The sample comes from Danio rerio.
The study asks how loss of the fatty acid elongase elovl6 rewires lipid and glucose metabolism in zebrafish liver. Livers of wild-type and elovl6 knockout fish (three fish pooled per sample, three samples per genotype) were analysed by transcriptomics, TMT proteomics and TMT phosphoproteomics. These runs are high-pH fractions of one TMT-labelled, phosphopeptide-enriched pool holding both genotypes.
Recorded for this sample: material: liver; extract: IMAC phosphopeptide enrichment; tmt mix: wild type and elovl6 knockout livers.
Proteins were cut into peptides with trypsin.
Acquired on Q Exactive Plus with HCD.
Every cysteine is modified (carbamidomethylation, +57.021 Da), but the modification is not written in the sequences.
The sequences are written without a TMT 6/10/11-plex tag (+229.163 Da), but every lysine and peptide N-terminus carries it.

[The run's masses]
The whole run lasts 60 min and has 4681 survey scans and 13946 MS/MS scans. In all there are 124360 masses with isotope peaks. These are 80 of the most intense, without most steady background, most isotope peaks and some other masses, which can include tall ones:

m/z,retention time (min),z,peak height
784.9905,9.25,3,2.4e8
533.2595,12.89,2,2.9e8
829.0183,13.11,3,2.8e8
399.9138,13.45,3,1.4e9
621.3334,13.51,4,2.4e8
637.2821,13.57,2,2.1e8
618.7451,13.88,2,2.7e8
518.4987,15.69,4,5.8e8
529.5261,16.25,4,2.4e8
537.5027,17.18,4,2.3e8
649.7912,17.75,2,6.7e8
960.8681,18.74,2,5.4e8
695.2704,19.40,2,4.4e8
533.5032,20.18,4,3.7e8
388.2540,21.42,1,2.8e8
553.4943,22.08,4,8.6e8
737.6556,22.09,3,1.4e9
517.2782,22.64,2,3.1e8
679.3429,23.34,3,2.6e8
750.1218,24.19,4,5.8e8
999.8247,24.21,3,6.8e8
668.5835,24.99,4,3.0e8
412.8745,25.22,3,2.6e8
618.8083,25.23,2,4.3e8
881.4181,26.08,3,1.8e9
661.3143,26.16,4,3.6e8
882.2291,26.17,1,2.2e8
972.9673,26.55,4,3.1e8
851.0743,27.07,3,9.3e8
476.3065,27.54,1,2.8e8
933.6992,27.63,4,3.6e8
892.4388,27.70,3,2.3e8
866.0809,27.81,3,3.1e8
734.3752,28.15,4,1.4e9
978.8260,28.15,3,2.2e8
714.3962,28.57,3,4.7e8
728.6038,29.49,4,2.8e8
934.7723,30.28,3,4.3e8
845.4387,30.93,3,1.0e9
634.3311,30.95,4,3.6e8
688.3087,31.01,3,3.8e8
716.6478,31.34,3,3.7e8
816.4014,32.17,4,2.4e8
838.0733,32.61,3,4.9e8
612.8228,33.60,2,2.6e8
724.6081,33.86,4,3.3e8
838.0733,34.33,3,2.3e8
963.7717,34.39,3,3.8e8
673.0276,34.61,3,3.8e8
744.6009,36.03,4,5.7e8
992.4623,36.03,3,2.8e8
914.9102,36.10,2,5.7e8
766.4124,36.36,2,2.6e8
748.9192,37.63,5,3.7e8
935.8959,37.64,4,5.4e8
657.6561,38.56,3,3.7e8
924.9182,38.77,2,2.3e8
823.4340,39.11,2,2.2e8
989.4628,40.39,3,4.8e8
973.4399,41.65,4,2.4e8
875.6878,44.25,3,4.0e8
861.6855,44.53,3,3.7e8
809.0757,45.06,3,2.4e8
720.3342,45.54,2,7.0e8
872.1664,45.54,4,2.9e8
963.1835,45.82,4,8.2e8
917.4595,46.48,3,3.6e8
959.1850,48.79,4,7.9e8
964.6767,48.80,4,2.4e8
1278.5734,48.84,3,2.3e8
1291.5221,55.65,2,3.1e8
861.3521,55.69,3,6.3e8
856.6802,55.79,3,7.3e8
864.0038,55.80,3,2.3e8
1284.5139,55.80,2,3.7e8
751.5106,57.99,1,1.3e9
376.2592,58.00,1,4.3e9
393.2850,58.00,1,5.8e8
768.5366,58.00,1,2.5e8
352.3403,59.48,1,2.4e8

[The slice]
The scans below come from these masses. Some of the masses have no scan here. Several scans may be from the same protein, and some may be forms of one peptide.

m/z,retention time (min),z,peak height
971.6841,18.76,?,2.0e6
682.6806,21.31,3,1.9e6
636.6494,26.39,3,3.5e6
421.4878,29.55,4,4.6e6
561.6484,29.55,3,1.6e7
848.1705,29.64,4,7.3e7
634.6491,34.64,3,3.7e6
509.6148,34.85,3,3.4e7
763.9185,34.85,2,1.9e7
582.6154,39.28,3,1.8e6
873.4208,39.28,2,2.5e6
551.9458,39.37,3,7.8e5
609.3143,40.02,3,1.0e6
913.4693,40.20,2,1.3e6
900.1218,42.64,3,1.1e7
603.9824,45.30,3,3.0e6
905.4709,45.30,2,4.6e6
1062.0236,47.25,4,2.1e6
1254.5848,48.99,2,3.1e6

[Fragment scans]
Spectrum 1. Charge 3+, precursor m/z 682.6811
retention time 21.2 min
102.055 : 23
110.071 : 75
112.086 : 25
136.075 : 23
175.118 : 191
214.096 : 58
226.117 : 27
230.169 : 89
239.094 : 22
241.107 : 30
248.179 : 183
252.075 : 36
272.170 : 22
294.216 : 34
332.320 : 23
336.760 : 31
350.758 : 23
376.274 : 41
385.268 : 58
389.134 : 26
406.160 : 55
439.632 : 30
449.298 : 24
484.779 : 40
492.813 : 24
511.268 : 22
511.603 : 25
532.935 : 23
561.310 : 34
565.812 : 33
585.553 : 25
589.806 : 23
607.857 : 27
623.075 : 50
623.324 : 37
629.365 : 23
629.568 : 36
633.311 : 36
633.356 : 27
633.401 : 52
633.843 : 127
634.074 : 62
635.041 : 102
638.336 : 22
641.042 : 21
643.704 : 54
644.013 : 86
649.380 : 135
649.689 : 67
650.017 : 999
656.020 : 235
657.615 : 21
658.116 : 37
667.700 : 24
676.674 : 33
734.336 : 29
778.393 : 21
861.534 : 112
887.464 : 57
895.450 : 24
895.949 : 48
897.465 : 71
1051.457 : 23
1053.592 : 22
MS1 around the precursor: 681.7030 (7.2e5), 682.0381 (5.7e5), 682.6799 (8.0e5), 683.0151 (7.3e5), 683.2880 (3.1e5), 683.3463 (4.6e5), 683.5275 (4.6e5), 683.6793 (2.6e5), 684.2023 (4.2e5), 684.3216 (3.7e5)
Possible peptides:
  KLS(+79.97)QSTESVGNSDR (prob. 99%)
From: Lateral signaling target protein 2 homolog (zfyve28, A0JMD2)
Labelled peaks: 102.055 [immonium E], 112.086 [immonium R-NH3], 175.118 [y1+], 230.169 [whole tag], 294.216 [b1++], 350.758 [b2++], 385.268 [b3-H3PO4++], 449.298 [b4-H3PO4++], 492.813 [b5-H3PO4++], 607.857 [b7-H3PO4++], 650.017 [p-H3PO4+++], 676.674 [p-H2O+++], 734.336 [y7+], 887.464 [b13-H3PO4++], 1051.457 [y10+]

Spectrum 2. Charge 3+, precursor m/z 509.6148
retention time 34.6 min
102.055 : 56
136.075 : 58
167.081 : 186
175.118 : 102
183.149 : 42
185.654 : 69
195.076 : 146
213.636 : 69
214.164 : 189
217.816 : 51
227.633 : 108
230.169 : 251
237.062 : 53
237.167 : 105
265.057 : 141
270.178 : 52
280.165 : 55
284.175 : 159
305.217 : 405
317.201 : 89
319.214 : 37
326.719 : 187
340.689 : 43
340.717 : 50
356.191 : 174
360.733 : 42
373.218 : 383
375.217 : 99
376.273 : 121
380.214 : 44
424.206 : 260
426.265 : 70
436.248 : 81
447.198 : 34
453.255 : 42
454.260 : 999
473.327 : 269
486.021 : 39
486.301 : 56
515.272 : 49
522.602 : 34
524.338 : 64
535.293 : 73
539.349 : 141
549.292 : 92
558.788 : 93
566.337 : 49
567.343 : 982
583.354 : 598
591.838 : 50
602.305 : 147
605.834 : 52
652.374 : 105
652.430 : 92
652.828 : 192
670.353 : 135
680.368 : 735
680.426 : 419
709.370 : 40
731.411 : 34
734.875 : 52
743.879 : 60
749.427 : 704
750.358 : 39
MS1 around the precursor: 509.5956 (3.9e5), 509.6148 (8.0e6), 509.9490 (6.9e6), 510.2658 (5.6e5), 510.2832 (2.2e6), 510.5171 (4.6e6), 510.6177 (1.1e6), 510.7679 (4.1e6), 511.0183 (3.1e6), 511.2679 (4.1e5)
Possible peptides:
  SHLIPS(+79.97)PLPTR (prob. 99%)
From: Calcium-regulated heat-stable protein 1 (carhsp1, A0A8M1PFD0)
Labelled peaks: 175.118 [y1+], 227.633 [b2++], 230.169 [whole tag], 237.062 [internal-PS(+79.97)-CO], 265.057 [internal-PS(+79.97)], 284.175 [b3++], 317.201 [b1+], 340.717 [b4++], 356.191 [y3-NH3+], 373.218 [y3+], 375.217 [y7-H3PO4++], 424.206 [y7++], 426.265 [a2+], 436.248 [b2-H2O+], 454.260 [b2+], 486.301 [y4+], 539.349 [a3+], 567.343 [b3+], 583.354 [y5+], 652.374 [y6-H3PO4+], 652.430 [a4+], 680.426 [b4+], 749.427 [y7-H3PO4+], 750.358 [y6+]

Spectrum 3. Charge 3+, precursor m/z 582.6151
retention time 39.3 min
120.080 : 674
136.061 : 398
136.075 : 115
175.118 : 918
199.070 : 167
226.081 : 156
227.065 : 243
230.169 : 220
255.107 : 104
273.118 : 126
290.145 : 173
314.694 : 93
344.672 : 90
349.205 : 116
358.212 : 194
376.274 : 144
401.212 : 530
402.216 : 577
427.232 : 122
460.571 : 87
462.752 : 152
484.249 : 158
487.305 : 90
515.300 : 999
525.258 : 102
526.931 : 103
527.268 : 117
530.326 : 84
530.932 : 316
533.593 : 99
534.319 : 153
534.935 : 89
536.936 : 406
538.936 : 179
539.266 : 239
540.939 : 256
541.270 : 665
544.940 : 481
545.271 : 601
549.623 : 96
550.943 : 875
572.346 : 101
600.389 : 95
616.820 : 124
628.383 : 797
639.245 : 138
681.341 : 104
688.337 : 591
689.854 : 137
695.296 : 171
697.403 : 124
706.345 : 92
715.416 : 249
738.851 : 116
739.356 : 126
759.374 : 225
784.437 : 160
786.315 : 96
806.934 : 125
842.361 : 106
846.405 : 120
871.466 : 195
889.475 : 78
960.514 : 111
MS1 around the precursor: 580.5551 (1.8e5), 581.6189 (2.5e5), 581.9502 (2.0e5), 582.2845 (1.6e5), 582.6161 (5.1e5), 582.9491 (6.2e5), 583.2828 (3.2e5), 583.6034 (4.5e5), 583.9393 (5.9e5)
Possible peptides:
  GDLLSSSAFGT(+79.97)PER (prob. 99%)
From: Transcription factor SOX-6 isoform X9 (sox6, A0AB32TT03)
Labelled peaks: 120.080 [immonium F], 175.118 [y1+], 230.169 [whole tag], 344.672 [y6-H3PO4++], 401.212 [y3+], 402.216 [b2+], 484.249 [y4-H3PO4+], 487.305 [a3+], 515.300 [b3+], 541.270 [y5-H3PO4+], 600.389 [a4+], 628.383 [b4+], 639.245 [y5+], 681.341 [y13-H3PO4++], 688.337 [y6-H3PO4+], 697.403 [b5-H2O+], 715.416 [b5+], 759.374 [y7-H3PO4+], 784.437 [b6-H2O+], 786.315 [y6+], 846.405 [y8-H3PO4+], 871.466 [b7-H2O+], 889.475 [b7+], 960.514 [b8+]

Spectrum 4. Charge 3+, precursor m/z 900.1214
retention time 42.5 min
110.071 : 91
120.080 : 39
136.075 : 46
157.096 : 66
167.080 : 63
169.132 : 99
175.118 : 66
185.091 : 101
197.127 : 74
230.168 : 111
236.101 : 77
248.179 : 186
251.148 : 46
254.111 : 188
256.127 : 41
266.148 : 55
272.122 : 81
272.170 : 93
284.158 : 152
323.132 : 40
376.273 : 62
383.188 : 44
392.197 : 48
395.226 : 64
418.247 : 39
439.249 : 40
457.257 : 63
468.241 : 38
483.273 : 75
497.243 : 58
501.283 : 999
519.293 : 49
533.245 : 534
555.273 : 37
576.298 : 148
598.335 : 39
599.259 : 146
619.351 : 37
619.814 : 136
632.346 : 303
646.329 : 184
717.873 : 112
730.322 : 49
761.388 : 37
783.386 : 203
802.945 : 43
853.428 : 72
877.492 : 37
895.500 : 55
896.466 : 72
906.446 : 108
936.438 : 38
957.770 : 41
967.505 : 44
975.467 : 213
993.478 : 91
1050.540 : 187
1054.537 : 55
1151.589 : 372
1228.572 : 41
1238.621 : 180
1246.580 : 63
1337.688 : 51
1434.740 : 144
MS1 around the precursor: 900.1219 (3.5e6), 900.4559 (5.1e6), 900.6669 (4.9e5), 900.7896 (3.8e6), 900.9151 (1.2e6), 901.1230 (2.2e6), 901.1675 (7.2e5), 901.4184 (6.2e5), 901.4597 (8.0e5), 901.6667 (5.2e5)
Possible peptides:
  STT(+79.97)PPLSPSSPVSPSALHLPTCR (prob. 95%)
From: Calcium-regulated heat-stable protein 1 (carhsp1, A0A8M1PFD0)
Labelled peaks: 110.071 [immonium H], 157.096 [internal-SP-CO], 167.080 [internal-SP-H2O], 169.132 [internal-PV-CO], 175.118 [y1+], 185.091 [internal-SP], 197.127 [internal-PV], 230.168 [whole tag], 251.148 [internal-LH], 254.111 [internal-SPS-H2O], 256.127 [internal-PSA], 266.148 [internal-SPV-H2O], 272.122 [internal-SPS], 284.158 [internal-SPV], 383.188 [y6-H2O++], 392.197 [y6++], 395.226 [internal-PPLS], 418.247 [b2+], 468.241 [internal-PSSPV], 501.283 [b3-H3PO4+], 533.245 [y4+], 555.273 [internal-PSSPVS], 576.298 [y10++], 598.335 [b4-H3PO4+], 599.259 [b3+], 619.351 [internal-PSALHL], 619.814 [y11++], 646.329 [y5+], 717.873 [y13++], 761.388 [y14++], 783.386 [y6+], 853.428 [y16++], 895.500 [b7-H3PO4+], 896.466 [y7+], 906.446 [b6+], 967.505 [y8+], 975.467 [b7-H2O+], 993.478 [b7+], 1050.540 [y20++], 1054.537 [y9+], 1151.589 [y10+], 1238.621 [y11+], 1246.580 [b10-H2O+], 1337.688 [y12+], 1434.740 [y13+]

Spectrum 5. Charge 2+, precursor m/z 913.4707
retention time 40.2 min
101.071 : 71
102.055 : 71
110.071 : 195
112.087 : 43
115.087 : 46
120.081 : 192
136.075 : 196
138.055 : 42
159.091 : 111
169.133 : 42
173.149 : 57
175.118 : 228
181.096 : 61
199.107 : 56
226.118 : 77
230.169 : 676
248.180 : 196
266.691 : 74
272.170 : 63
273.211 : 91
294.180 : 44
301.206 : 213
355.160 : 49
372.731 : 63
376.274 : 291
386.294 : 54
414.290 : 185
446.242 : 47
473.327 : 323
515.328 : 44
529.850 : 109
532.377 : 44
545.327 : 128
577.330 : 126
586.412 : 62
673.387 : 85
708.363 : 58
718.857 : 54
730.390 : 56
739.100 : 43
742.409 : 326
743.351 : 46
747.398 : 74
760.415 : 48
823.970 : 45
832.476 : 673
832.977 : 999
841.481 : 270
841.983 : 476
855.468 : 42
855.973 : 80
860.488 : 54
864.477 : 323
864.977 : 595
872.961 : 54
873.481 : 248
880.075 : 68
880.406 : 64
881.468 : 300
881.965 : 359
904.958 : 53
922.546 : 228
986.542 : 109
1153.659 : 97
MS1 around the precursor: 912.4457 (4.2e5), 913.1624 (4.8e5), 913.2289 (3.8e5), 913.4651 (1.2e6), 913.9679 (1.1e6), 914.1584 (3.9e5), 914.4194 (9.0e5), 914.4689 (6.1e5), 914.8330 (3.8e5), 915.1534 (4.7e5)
Possible peptides:
  ALMQS(+79.97)PQM(+15.99)VAAVVR (prob. 99%)
From: Junction plakoglobin a (jupa, Q9PVF7)
Labelled peaks: 101.071 [immonium Q], 112.087 [immonium R-NH3], 175.118 [y1+], 230.169 [whole tag], 273.211 [a1+], 301.206 [b1+], 386.294 [a2+], 414.290 [b2+], 515.328 [y5+], 545.327 [b3+], 673.387 [b4+], 742.409 [b5-H3PO4+], 864.477 [p-H3PO4++], 864.977 [p-H3PO4++ M+1], 881.468 [p-CH4SO++], 881.965 [p-CH4SO++ M+1], 904.958 [p-NH3++], 922.546 [y9-CH4SO+], 986.542 [y9+]

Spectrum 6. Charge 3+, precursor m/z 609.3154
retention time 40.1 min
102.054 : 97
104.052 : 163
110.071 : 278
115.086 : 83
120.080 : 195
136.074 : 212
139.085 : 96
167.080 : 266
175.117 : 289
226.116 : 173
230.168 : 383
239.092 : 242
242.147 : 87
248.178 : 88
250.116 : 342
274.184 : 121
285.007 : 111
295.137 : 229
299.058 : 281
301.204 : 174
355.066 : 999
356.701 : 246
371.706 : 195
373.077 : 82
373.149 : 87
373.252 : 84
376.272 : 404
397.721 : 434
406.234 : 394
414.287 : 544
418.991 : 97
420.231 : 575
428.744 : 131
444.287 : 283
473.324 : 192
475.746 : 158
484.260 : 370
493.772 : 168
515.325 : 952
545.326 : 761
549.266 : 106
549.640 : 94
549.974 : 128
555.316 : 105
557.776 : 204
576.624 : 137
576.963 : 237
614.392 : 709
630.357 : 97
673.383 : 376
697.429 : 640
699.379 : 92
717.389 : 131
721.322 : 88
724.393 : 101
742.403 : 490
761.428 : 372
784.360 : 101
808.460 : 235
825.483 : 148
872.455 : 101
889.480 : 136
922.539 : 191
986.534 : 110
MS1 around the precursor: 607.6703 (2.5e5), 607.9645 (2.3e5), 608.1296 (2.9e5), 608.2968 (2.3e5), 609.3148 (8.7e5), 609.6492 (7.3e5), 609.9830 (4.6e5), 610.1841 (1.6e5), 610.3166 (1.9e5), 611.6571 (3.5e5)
Same neutral mass as scan 5, at another charge and at about the same time. Recurring here: scan 5's b1+, b2+, b3+, b4+, y1+, y5+ and y9+.
Possible peptides:
  ALMQS(+79.97)PQM(+15.99)VAAVVR (prob. 99%)
From: Junction plakoglobin a (jupa, Q9PVF7)
Labelled peaks: 104.052 [immonium M], 175.117 [y1+], 230.168 [whole tag], 242.147 [internal-VAA], 274.184 [y2+], 301.204 [b1+], 373.149 [internal-PQM(+15.99)], 373.252 [y3+], 414.287 [b2+], 444.287 [y4+], 493.772 [y9++], 515.325 [y5+], 545.326 [b3+], 614.392 [y6+], 673.383 [b4+], 697.429 [y7-CH4SO+], 742.403 [b5-H3PO4+], 761.428 [y7+], 825.483 [y8-CH4SO+], 872.455 [y8-NH3+], 889.480 [y8+], 922.539 [y9-CH4SO+], 986.534 [y9+]

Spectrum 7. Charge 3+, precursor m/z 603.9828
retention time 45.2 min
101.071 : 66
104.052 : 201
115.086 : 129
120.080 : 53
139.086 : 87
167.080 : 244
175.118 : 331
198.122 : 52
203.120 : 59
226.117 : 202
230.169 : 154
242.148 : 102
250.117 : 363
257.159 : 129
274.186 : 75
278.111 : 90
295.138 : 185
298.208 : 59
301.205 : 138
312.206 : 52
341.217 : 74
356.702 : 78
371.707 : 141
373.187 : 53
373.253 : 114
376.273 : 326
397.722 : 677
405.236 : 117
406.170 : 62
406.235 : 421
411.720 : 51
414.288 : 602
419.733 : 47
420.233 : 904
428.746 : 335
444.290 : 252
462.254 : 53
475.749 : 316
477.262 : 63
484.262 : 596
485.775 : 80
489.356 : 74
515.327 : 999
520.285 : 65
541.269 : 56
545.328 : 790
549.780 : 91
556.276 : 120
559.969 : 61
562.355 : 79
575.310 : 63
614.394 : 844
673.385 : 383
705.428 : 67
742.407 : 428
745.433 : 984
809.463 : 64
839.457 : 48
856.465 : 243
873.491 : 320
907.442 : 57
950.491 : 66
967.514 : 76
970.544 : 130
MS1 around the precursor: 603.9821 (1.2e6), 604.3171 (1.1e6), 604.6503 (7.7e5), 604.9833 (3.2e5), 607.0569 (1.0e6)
Relative to scan 6, the neutral mass is about 16.00 Da lighter. Recurring here: scan 6's b3+, b4+, y1+, y2+, y3+, y4+, y5+ and y6+. Shifted by that mass, divided by the ion's charge: that scan's y7+ to 745.433, y8+ to 873.491, y9+ to 970.544, y9++ to 485.775.
Possible peptides:
  ALMQS(+79.97)PQMVAAVVR (prob. 99%)
From: Junction plakoglobin a (jupa, Q9PVF7)
Labelled peaks: 101.071 [immonium Q], 104.052 [immonium M], 175.118 [y1+], 198.122 [internal-PQ-CO], 226.117 [internal-PQ], 230.169 [whole tag], 242.148 [internal-VAA], 257.159 [y2-NH3+], 274.186 [y2+], 301.205 [b1+], 341.217 [internal-VAAV], 373.187 [internal-LMQ], 373.253 [y3+], 414.288 [b2+], 444.290 [y4+], 477.262 [y9-NH3++], 485.775 [y9++], 515.327 [y5+], 520.285 [y10-H3PO4++], 545.328 [b3+], 614.394 [y6+], 673.385 [b4+], 742.407 [b5-H3PO4+], 745.433 [y7+], 839.457 [b6-H3PO4+], 856.465 [y8-NH3+], 873.491 [y8+], 967.514 [b7-H3PO4+], 970.544 [y9+]

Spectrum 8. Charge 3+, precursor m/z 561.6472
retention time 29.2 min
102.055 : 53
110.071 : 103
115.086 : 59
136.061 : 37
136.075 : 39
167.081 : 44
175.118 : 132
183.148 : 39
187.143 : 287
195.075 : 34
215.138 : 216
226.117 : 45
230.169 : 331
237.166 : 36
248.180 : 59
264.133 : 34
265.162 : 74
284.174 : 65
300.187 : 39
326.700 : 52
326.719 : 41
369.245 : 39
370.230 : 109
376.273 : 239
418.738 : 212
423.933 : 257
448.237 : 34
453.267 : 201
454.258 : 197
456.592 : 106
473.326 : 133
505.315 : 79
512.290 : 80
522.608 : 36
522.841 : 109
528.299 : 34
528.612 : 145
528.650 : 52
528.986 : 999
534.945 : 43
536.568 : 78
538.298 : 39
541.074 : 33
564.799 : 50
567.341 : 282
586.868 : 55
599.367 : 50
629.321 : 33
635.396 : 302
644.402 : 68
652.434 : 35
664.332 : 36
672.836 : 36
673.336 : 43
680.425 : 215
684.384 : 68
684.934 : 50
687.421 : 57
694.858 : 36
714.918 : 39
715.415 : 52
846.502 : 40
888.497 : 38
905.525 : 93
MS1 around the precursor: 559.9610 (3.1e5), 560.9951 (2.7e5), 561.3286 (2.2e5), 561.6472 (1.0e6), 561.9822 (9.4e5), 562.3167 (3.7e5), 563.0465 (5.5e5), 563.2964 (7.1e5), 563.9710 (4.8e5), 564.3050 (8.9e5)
Against scan 2, this peptide measures about 156.10 Da heavier. Recurring here: that scan's b2+, b3+, b3++, b4+ and y1+.
Possible peptides:
  SHLIPS(+79.97)PLPTRR (prob. 99%)
From: Calcium-regulated heat-stable protein 1 (carhsp1, A0A8M1PFD0)
Labelled peaks: 110.071 [immonium H], 175.118 [y1+], 230.169 [whole tag], 265.162 [y4++], 284.174 [b3++], 370.230 [y6++], 453.267 [y8-H3PO4++], 454.258 [b2+], 512.290 [y4-NH3+], 528.986 [p-H3PO4+++], 567.341 [b3+], 652.434 [a4+], 680.425 [b4+], 846.502 [b6-H3PO4+], 905.525 [y8-H3PO4+]

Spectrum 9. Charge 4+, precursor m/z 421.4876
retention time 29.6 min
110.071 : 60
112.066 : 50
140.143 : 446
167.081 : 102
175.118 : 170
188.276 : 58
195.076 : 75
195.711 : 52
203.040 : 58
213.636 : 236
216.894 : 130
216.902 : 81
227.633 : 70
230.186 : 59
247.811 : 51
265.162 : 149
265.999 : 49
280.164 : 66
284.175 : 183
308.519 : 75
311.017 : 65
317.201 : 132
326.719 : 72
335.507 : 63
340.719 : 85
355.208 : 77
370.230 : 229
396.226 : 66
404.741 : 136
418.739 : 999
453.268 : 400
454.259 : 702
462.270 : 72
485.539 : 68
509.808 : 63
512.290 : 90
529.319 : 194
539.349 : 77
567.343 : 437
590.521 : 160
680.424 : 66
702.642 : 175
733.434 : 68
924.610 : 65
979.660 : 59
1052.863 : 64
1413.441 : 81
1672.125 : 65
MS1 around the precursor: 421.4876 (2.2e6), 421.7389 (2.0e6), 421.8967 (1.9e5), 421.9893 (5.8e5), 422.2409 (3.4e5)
Same neutral mass as scan 8, at another charge and at about the same time. The peaks in common include that scan's b2+, b3+, b3++, b4+, y1+, y4++ and y6++.
Possible peptides:
  SHLIPS(+79.97)PLPTRR (prob. 99%)
From: Calcium-regulated heat-stable protein 1 (carhsp1, A0A8M1PFD0)
Labelled peaks: 110.071 [immonium H], 175.118 [y1+], 227.633 [b2++], 265.162 [y4++], 284.175 [b3++], 317.201 [b1+], 340.719 [b4++], 355.208 [internal-PTR], 370.230 [y6++], 404.741 [y7-H3PO4++], 453.268 [y8-H3PO4++], 454.259 [b2+], 509.808 [y9-H3PO4++], 512.290 [y4-NH3+], 529.319 [y4+], 539.349 [a3+], 567.343 [b3+], 680.424 [b4+]

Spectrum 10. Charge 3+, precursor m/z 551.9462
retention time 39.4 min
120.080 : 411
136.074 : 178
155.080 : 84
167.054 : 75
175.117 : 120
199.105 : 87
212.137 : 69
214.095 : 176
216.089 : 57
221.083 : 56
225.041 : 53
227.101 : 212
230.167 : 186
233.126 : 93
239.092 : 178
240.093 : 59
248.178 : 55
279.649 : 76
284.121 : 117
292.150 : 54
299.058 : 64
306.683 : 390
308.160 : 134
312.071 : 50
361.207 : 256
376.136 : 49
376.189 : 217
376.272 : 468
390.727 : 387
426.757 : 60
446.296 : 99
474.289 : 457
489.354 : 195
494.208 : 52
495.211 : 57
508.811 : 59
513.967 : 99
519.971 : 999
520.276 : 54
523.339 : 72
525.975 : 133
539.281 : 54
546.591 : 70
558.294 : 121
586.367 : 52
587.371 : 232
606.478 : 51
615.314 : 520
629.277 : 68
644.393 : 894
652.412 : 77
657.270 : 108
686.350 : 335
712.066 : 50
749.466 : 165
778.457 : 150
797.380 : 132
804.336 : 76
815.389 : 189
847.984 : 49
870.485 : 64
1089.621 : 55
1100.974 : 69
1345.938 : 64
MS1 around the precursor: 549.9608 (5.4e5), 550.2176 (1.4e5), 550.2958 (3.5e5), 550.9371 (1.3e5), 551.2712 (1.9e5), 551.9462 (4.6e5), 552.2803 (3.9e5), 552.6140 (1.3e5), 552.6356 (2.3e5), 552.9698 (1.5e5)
Possible peptides:
  MILGPEAGS(+79.97)LSNR (prob. 95%)
From: Terminal uridylyltransferase 7 (tut7, A0AC58JMP8)
Labelled peaks: 175.117 [y1+], 230.167 [whole tag], 279.649 [y5-H3PO4++], 284.121 [internal-GPE], 308.160 [y6-H3PO4++], 361.207 [b1+], 376.189 [y3+], 446.296 [a2+], 474.289 [b2+], 558.294 [y5-H3PO4+], 587.371 [b3+], 615.314 [y6-H3PO4+], 644.393 [b4+], 686.350 [y7-H3PO4+], 815.389 [y8-H3PO4+], 870.485 [b6+]

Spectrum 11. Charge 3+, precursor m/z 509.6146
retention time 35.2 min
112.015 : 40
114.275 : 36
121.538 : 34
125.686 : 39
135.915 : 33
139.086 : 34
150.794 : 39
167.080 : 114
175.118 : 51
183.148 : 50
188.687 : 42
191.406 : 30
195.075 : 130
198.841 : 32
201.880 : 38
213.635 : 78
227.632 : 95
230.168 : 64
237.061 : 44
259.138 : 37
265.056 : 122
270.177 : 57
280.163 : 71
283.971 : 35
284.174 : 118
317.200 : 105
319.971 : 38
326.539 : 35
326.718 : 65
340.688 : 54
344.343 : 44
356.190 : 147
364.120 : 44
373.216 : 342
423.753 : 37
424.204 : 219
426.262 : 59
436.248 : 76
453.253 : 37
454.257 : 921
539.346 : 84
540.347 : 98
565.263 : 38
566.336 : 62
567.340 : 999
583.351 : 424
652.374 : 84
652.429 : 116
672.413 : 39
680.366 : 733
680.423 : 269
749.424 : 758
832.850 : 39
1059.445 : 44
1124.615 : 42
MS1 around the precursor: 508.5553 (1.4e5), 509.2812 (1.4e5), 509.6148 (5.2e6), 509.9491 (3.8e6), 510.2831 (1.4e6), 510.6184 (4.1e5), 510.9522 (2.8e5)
Same precursor as scan 2. Shared peaks include that scan's b2++, b3+, b3++, b4+, y1+, y3+, y5+ and y7++.
Possible peptides:
  SHLIPS(+79.97)PLPTR (prob. 99%)
From: Calcium-regulated heat-stable protein 1 (carhsp1, A0A8M1PFD0)
Labelled peaks: 175.118 [y1+], 227.632 [b2++], 230.168 [whole tag], 237.061 [internal-PS(+79.97)-CO], 259.138 [y2-NH3+], 265.056 [internal-PS(+79.97)], 284.174 [b3++], 317.200 [b1+], 356.190 [y3-NH3+], 373.216 [y3+], 423.753 [b6-H3PO4++], 424.204 [y7++], 426.262 [a2+], 436.248 [b2-H2O+], 454.257 [b2+], 539.346 [a3+], 567.340 [b3+], 583.351 [y5+], 652.374 [y6-H3PO4+], 652.429 [a4+], 680.423 [b4+], 749.424 [y7-H3PO4+]

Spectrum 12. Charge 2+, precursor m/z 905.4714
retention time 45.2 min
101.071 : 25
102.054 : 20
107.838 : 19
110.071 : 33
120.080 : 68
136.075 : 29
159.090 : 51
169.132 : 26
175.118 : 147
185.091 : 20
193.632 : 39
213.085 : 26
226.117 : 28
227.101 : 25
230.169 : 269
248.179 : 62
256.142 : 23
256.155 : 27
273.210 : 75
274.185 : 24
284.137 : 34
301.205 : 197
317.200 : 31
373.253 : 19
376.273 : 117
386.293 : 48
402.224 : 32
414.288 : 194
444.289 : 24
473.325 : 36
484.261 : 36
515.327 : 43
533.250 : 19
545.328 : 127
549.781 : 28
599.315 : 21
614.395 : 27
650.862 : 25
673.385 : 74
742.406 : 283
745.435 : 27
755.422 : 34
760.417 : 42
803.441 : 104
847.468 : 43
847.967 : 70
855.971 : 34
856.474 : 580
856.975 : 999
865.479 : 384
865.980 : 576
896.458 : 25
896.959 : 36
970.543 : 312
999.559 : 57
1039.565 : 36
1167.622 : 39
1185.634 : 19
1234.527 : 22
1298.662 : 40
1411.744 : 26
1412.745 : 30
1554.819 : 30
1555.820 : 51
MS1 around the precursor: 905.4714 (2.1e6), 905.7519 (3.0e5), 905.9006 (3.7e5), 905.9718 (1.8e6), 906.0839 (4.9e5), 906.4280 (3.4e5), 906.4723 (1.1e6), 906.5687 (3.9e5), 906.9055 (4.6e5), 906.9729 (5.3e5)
The same neutral mass as scan 7, in a different charge state and at about the same time. Recurring here: that scan's y1+, y2+, y3+, y4+, y5+, y6+, y7+ and y9+.
Possible peptides:
  ALMQS(+79.97)PQMVAAVVR (prob. 99%)
From: Junction plakoglobin a (jupa, Q9PVF7)
Labelled peaks: 101.071 [immonium Q], 175.118 [y1+], 230.169 [whole tag], 273.210 [a1+], 274.185 [y2+], 301.205 [b1+], 373.253 [y3+], 386.293 [a2+], 414.288 [b2+], 444.289 [y4+], 515.327 [y5+], 545.328 [b3+], 614.395 [y6+], 673.385 [b4+], 742.406 [b5-H3PO4+], 745.435 [y7+], 856.474 [p-H3PO4++], 856.975 [p-H3PO4++ M+1], 896.458 [p-H2O++], 896.959 [p-H2O++ M+1], 970.543 [y9+], 1039.565 [y10-H3PO4+], 1167.622 [y11-H3PO4+], 1298.662 [y12-H3PO4+], 1411.744 [y13-H3PO4+], 1412.745 [y13-H3PO4+ M+1]

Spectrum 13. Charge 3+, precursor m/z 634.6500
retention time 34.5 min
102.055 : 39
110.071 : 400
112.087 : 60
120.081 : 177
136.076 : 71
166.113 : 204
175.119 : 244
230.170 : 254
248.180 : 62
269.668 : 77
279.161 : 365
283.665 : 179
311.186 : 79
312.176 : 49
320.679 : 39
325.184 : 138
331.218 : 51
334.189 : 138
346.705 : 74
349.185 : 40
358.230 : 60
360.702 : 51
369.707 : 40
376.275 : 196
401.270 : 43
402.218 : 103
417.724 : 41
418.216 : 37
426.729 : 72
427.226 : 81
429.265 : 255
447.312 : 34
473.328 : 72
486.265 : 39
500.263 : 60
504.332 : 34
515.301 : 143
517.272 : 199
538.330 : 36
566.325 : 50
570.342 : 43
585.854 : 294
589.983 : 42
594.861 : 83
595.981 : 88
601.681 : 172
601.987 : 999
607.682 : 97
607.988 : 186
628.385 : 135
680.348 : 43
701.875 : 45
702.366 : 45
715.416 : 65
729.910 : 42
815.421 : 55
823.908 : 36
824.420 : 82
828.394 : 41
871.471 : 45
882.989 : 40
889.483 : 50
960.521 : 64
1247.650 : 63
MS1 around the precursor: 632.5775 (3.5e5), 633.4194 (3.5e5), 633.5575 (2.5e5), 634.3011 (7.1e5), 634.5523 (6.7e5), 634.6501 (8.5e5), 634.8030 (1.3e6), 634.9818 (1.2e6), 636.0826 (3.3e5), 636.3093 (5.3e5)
Relative to scan 3, the neutral mass is about 156.10 Da heavier. Shared peaks include that scan's b2+, b3+, b4+, b5+, b7+, b8+ and y1+.
Possible peptides:
  GDLLSSSAFGT(+79.97)PERR (prob. 99%)
From: Transcription factor SOX-6 isoform X9 (sox6, A0AB32TT03)
Labelled peaks: 102.055 [immonium E], 112.087 [immonium R-NH3], 120.081 [immonium F], 166.113 [y2++], 175.119 [y1+], 230.170 [whole tag], 279.161 [y4++], 320.679 [y5-H3PO4++], 331.218 [y2+], 402.218 [b2+], 515.301 [b3+], 601.987 [p-H3PO4+++], 628.385 [b4+], 701.875 [y13-H3PO4++], 715.416 [b5+], 815.421 [b14-H3PO4++], 871.471 [b7-H2O+], 889.483 [b7+], 960.521 [b8+], 1247.650 [b11-H3PO4+]

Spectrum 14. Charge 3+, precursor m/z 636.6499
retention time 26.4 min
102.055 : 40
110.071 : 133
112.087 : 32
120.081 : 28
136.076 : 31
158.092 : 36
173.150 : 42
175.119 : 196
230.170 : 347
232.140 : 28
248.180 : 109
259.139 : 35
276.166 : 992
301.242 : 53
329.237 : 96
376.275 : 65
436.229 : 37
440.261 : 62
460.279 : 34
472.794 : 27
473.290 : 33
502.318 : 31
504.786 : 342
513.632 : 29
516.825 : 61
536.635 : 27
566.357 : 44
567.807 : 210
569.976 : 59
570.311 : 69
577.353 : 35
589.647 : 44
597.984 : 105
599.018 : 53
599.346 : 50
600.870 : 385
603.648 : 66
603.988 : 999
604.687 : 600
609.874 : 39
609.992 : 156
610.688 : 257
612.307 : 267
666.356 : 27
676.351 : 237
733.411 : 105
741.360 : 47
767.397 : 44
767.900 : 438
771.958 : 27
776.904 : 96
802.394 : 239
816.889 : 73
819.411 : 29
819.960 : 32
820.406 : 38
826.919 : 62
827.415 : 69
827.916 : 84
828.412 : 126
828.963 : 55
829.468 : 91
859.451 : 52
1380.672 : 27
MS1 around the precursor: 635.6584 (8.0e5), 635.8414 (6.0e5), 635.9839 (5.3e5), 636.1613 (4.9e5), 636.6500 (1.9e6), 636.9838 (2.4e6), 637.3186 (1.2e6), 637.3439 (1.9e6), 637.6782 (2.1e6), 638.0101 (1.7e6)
Possible peptides:
  VMTDGS(+79.97)PYKDTR (prob. 99%)
From: Terminal uridylyltransferase 7 (tut7, A0AC58JMP8)
Labelled peaks: 112.087 [immonium R-NH3], 136.076 [immonium Y], 158.092 [y1-NH3+], 175.119 [y1+], 230.170 [whole tag], 259.139 [y2-NH3+], 276.166 [y2+], 301.242 [a1+], 329.237 [b1+], 460.279 [b2+], 473.290 [internal-KD], 504.786 [y6++], 567.807 [y8-H3PO4++], 603.988 [p-H3PO4+++], 676.351 [b4+], 733.411 [internal-PYKD], 741.360 [y11-H3PO4++], 767.900 [b10-H3PO4++], 802.394 [b6-H3PO4+], 816.889 [b10++]

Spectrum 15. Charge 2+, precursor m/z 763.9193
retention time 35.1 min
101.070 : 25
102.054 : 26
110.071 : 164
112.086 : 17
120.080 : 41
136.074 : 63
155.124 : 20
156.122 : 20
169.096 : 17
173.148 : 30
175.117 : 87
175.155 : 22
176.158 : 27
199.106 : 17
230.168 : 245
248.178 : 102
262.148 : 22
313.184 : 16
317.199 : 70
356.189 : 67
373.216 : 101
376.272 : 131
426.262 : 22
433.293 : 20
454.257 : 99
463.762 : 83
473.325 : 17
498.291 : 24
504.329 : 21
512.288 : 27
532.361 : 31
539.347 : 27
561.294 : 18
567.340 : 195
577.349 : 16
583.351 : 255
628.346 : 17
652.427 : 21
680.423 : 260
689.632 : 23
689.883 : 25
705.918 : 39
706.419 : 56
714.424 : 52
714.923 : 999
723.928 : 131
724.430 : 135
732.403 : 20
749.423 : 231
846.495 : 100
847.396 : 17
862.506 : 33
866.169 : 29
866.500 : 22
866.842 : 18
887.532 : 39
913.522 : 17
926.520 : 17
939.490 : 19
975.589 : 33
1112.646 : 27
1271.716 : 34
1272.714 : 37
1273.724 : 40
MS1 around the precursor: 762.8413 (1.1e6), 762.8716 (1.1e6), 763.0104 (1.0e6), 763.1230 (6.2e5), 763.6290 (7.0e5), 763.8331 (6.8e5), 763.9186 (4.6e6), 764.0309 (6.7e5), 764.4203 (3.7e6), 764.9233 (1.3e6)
The same neutral mass as scan 2, in a different charge state and at about the same time. Recurring here: that scan's b1+, b2+, b3+, b4+, y1+, y3+ and y5+.
Possible peptides:
  SHLIPS(+79.97)PLPTR (prob. 99%)
From: Calcium-regulated heat-stable protein 1 (carhsp1, A0A8M1PFD0)
Labelled peaks: 110.071 [immonium H], 112.086 [immonium R-NH3], 175.117 [y1+], 199.106 [internal-PT], 230.168 [whole tag], 317.199 [b1+], 356.189 [y3-NH3+], 373.216 [y3+], 426.262 [a2+], 454.257 [b2+], 539.347 [a3+], 567.340 [b3+], 577.349 [b9-H3PO4++], 583.351 [y5+], 652.427 [a4+], 680.423 [b4+], 714.923 [p-H3PO4++], 749.423 [y7-H3PO4+], 846.495 [b6-H3PO4+], 847.396 [y7+], 862.506 [y8-H3PO4+], 975.589 [y9-H3PO4+], 1112.646 [y10-H3PO4+]

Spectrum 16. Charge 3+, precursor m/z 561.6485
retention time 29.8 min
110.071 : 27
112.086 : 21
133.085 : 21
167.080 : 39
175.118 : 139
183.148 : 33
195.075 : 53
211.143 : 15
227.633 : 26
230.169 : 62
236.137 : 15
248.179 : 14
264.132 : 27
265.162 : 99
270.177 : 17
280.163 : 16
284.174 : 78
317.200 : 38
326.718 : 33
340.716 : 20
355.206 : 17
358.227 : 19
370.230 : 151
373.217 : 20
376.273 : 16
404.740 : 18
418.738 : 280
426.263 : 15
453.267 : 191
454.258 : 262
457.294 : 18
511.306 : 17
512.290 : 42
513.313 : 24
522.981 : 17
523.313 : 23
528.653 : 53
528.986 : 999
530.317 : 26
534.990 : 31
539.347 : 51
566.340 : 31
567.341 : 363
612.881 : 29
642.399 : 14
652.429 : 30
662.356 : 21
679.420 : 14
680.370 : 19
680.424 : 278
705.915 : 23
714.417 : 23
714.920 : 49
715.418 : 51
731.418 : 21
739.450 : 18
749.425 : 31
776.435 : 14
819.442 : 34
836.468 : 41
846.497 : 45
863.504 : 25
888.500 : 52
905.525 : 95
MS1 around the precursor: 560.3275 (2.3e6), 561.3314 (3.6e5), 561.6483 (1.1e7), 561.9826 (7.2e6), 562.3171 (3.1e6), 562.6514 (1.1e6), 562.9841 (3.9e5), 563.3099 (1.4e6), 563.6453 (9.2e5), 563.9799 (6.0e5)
The same neutral mass as scan 9, at another charge and at about the same time. Shared peaks include that scan's b2++, b3+, b3++, b4+, b4++, y1+, y4++ and y6++.
Possible peptides:
  SHLIPS(+79.97)PLPTRR (prob. 99%)
From: Calcium-regulated heat-stable protein 1 (carhsp1, A0A8M1PFD0)
Labelled peaks: 110.071 [immonium H], 112.086 [immonium R-NH3], 175.118 [y1+], 183.148 [internal-IP-CO], 211.143 [internal-IP], 227.633 [b2++], 230.169 [whole tag], 265.162 [y4++], 284.174 [b3++], 317.200 [b1+], 340.716 [b4++], 355.206 [internal-PTR], 370.230 [y6++], 404.740 [y7-H3PO4++], 426.263 [a2+], 453.267 [y8-H3PO4++], 454.258 [b2+], 511.306 [y4-H2O+], 512.290 [y4-NH3+], 528.986 [p-H3PO4+++], 539.347 [a3+], 567.341 [b3+], 642.399 [y5+], 652.429 [a4+], 680.424 [b4+], 705.915 [b11-H3PO4++], 739.450 [y6+], 846.497 [b6-H3PO4+], 905.525 [y8-H3PO4+]

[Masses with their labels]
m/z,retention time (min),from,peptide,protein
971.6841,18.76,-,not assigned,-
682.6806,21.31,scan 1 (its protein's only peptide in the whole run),KLS(+79.97)QSTESVGNSDR,zfyve28 (rests on one peptide)
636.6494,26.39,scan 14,VMTDGS(+79.97)PYKDTR,tut7
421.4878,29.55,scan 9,SHLIPS(+79.97)PLPTRR,carhsp1
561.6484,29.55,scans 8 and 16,SHLIPS(+79.97)PLPTRR,carhsp1
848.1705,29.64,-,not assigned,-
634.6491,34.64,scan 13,GDLLSSSAFGT(+79.97)PERR,sox6
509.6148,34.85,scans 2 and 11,SHLIPS(+79.97)PLPTR,carhsp1
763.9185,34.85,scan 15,SHLIPS(+79.97)PLPTR,carhsp1
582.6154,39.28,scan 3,GDLLSSSAFGT(+79.97)PER,sox6
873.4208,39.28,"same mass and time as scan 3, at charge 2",GDLLSSSAFGT(+79.97)PER,sox6
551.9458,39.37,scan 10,MILGPEAGS(+79.97)LSNR,tut7
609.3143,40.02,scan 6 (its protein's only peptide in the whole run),ALMQS(+79.97)PQM(+15.99)VAAVVR,jupa (rests on one peptide)
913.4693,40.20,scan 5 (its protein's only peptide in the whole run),ALMQS(+79.97)PQM(+15.99)VAAVVR,jupa (rests on one peptide)
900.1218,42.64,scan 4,STT(+79.97)PPLSPSSPVSPSALHLPTCR,carhsp1
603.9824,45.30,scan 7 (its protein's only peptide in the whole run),ALMQS(+79.97)PQMVAAVVR,jupa (rests on one peptide)
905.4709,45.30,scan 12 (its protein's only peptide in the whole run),ALMQS(+79.97)PQMVAAVVR,jupa (rests on one peptide)
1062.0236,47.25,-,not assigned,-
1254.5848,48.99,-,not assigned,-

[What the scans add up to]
- Scans 2, 4, 8, 9, 11, 15 and 16: 3 peptides of Calcium-regulated heat-stable protein 1 (carhsp1, A0A8M1PFD0). These scans cover residues 24-46 and 57-68 of its 168 residues.
- Scans 3 and 13: 2 peptides of Transcription factor SOX-6 isoform X9 (sox6, A0AB32TT03). These scans cover residues 128-142 of its 806 residues.
- Scans 10 and 14: 2 peptides of Terminal uridylyltransferase 7 (tut7, A0AC58JMP8). These scans cover residues 1098-1109 and 1171-1183 of its 1198 residues.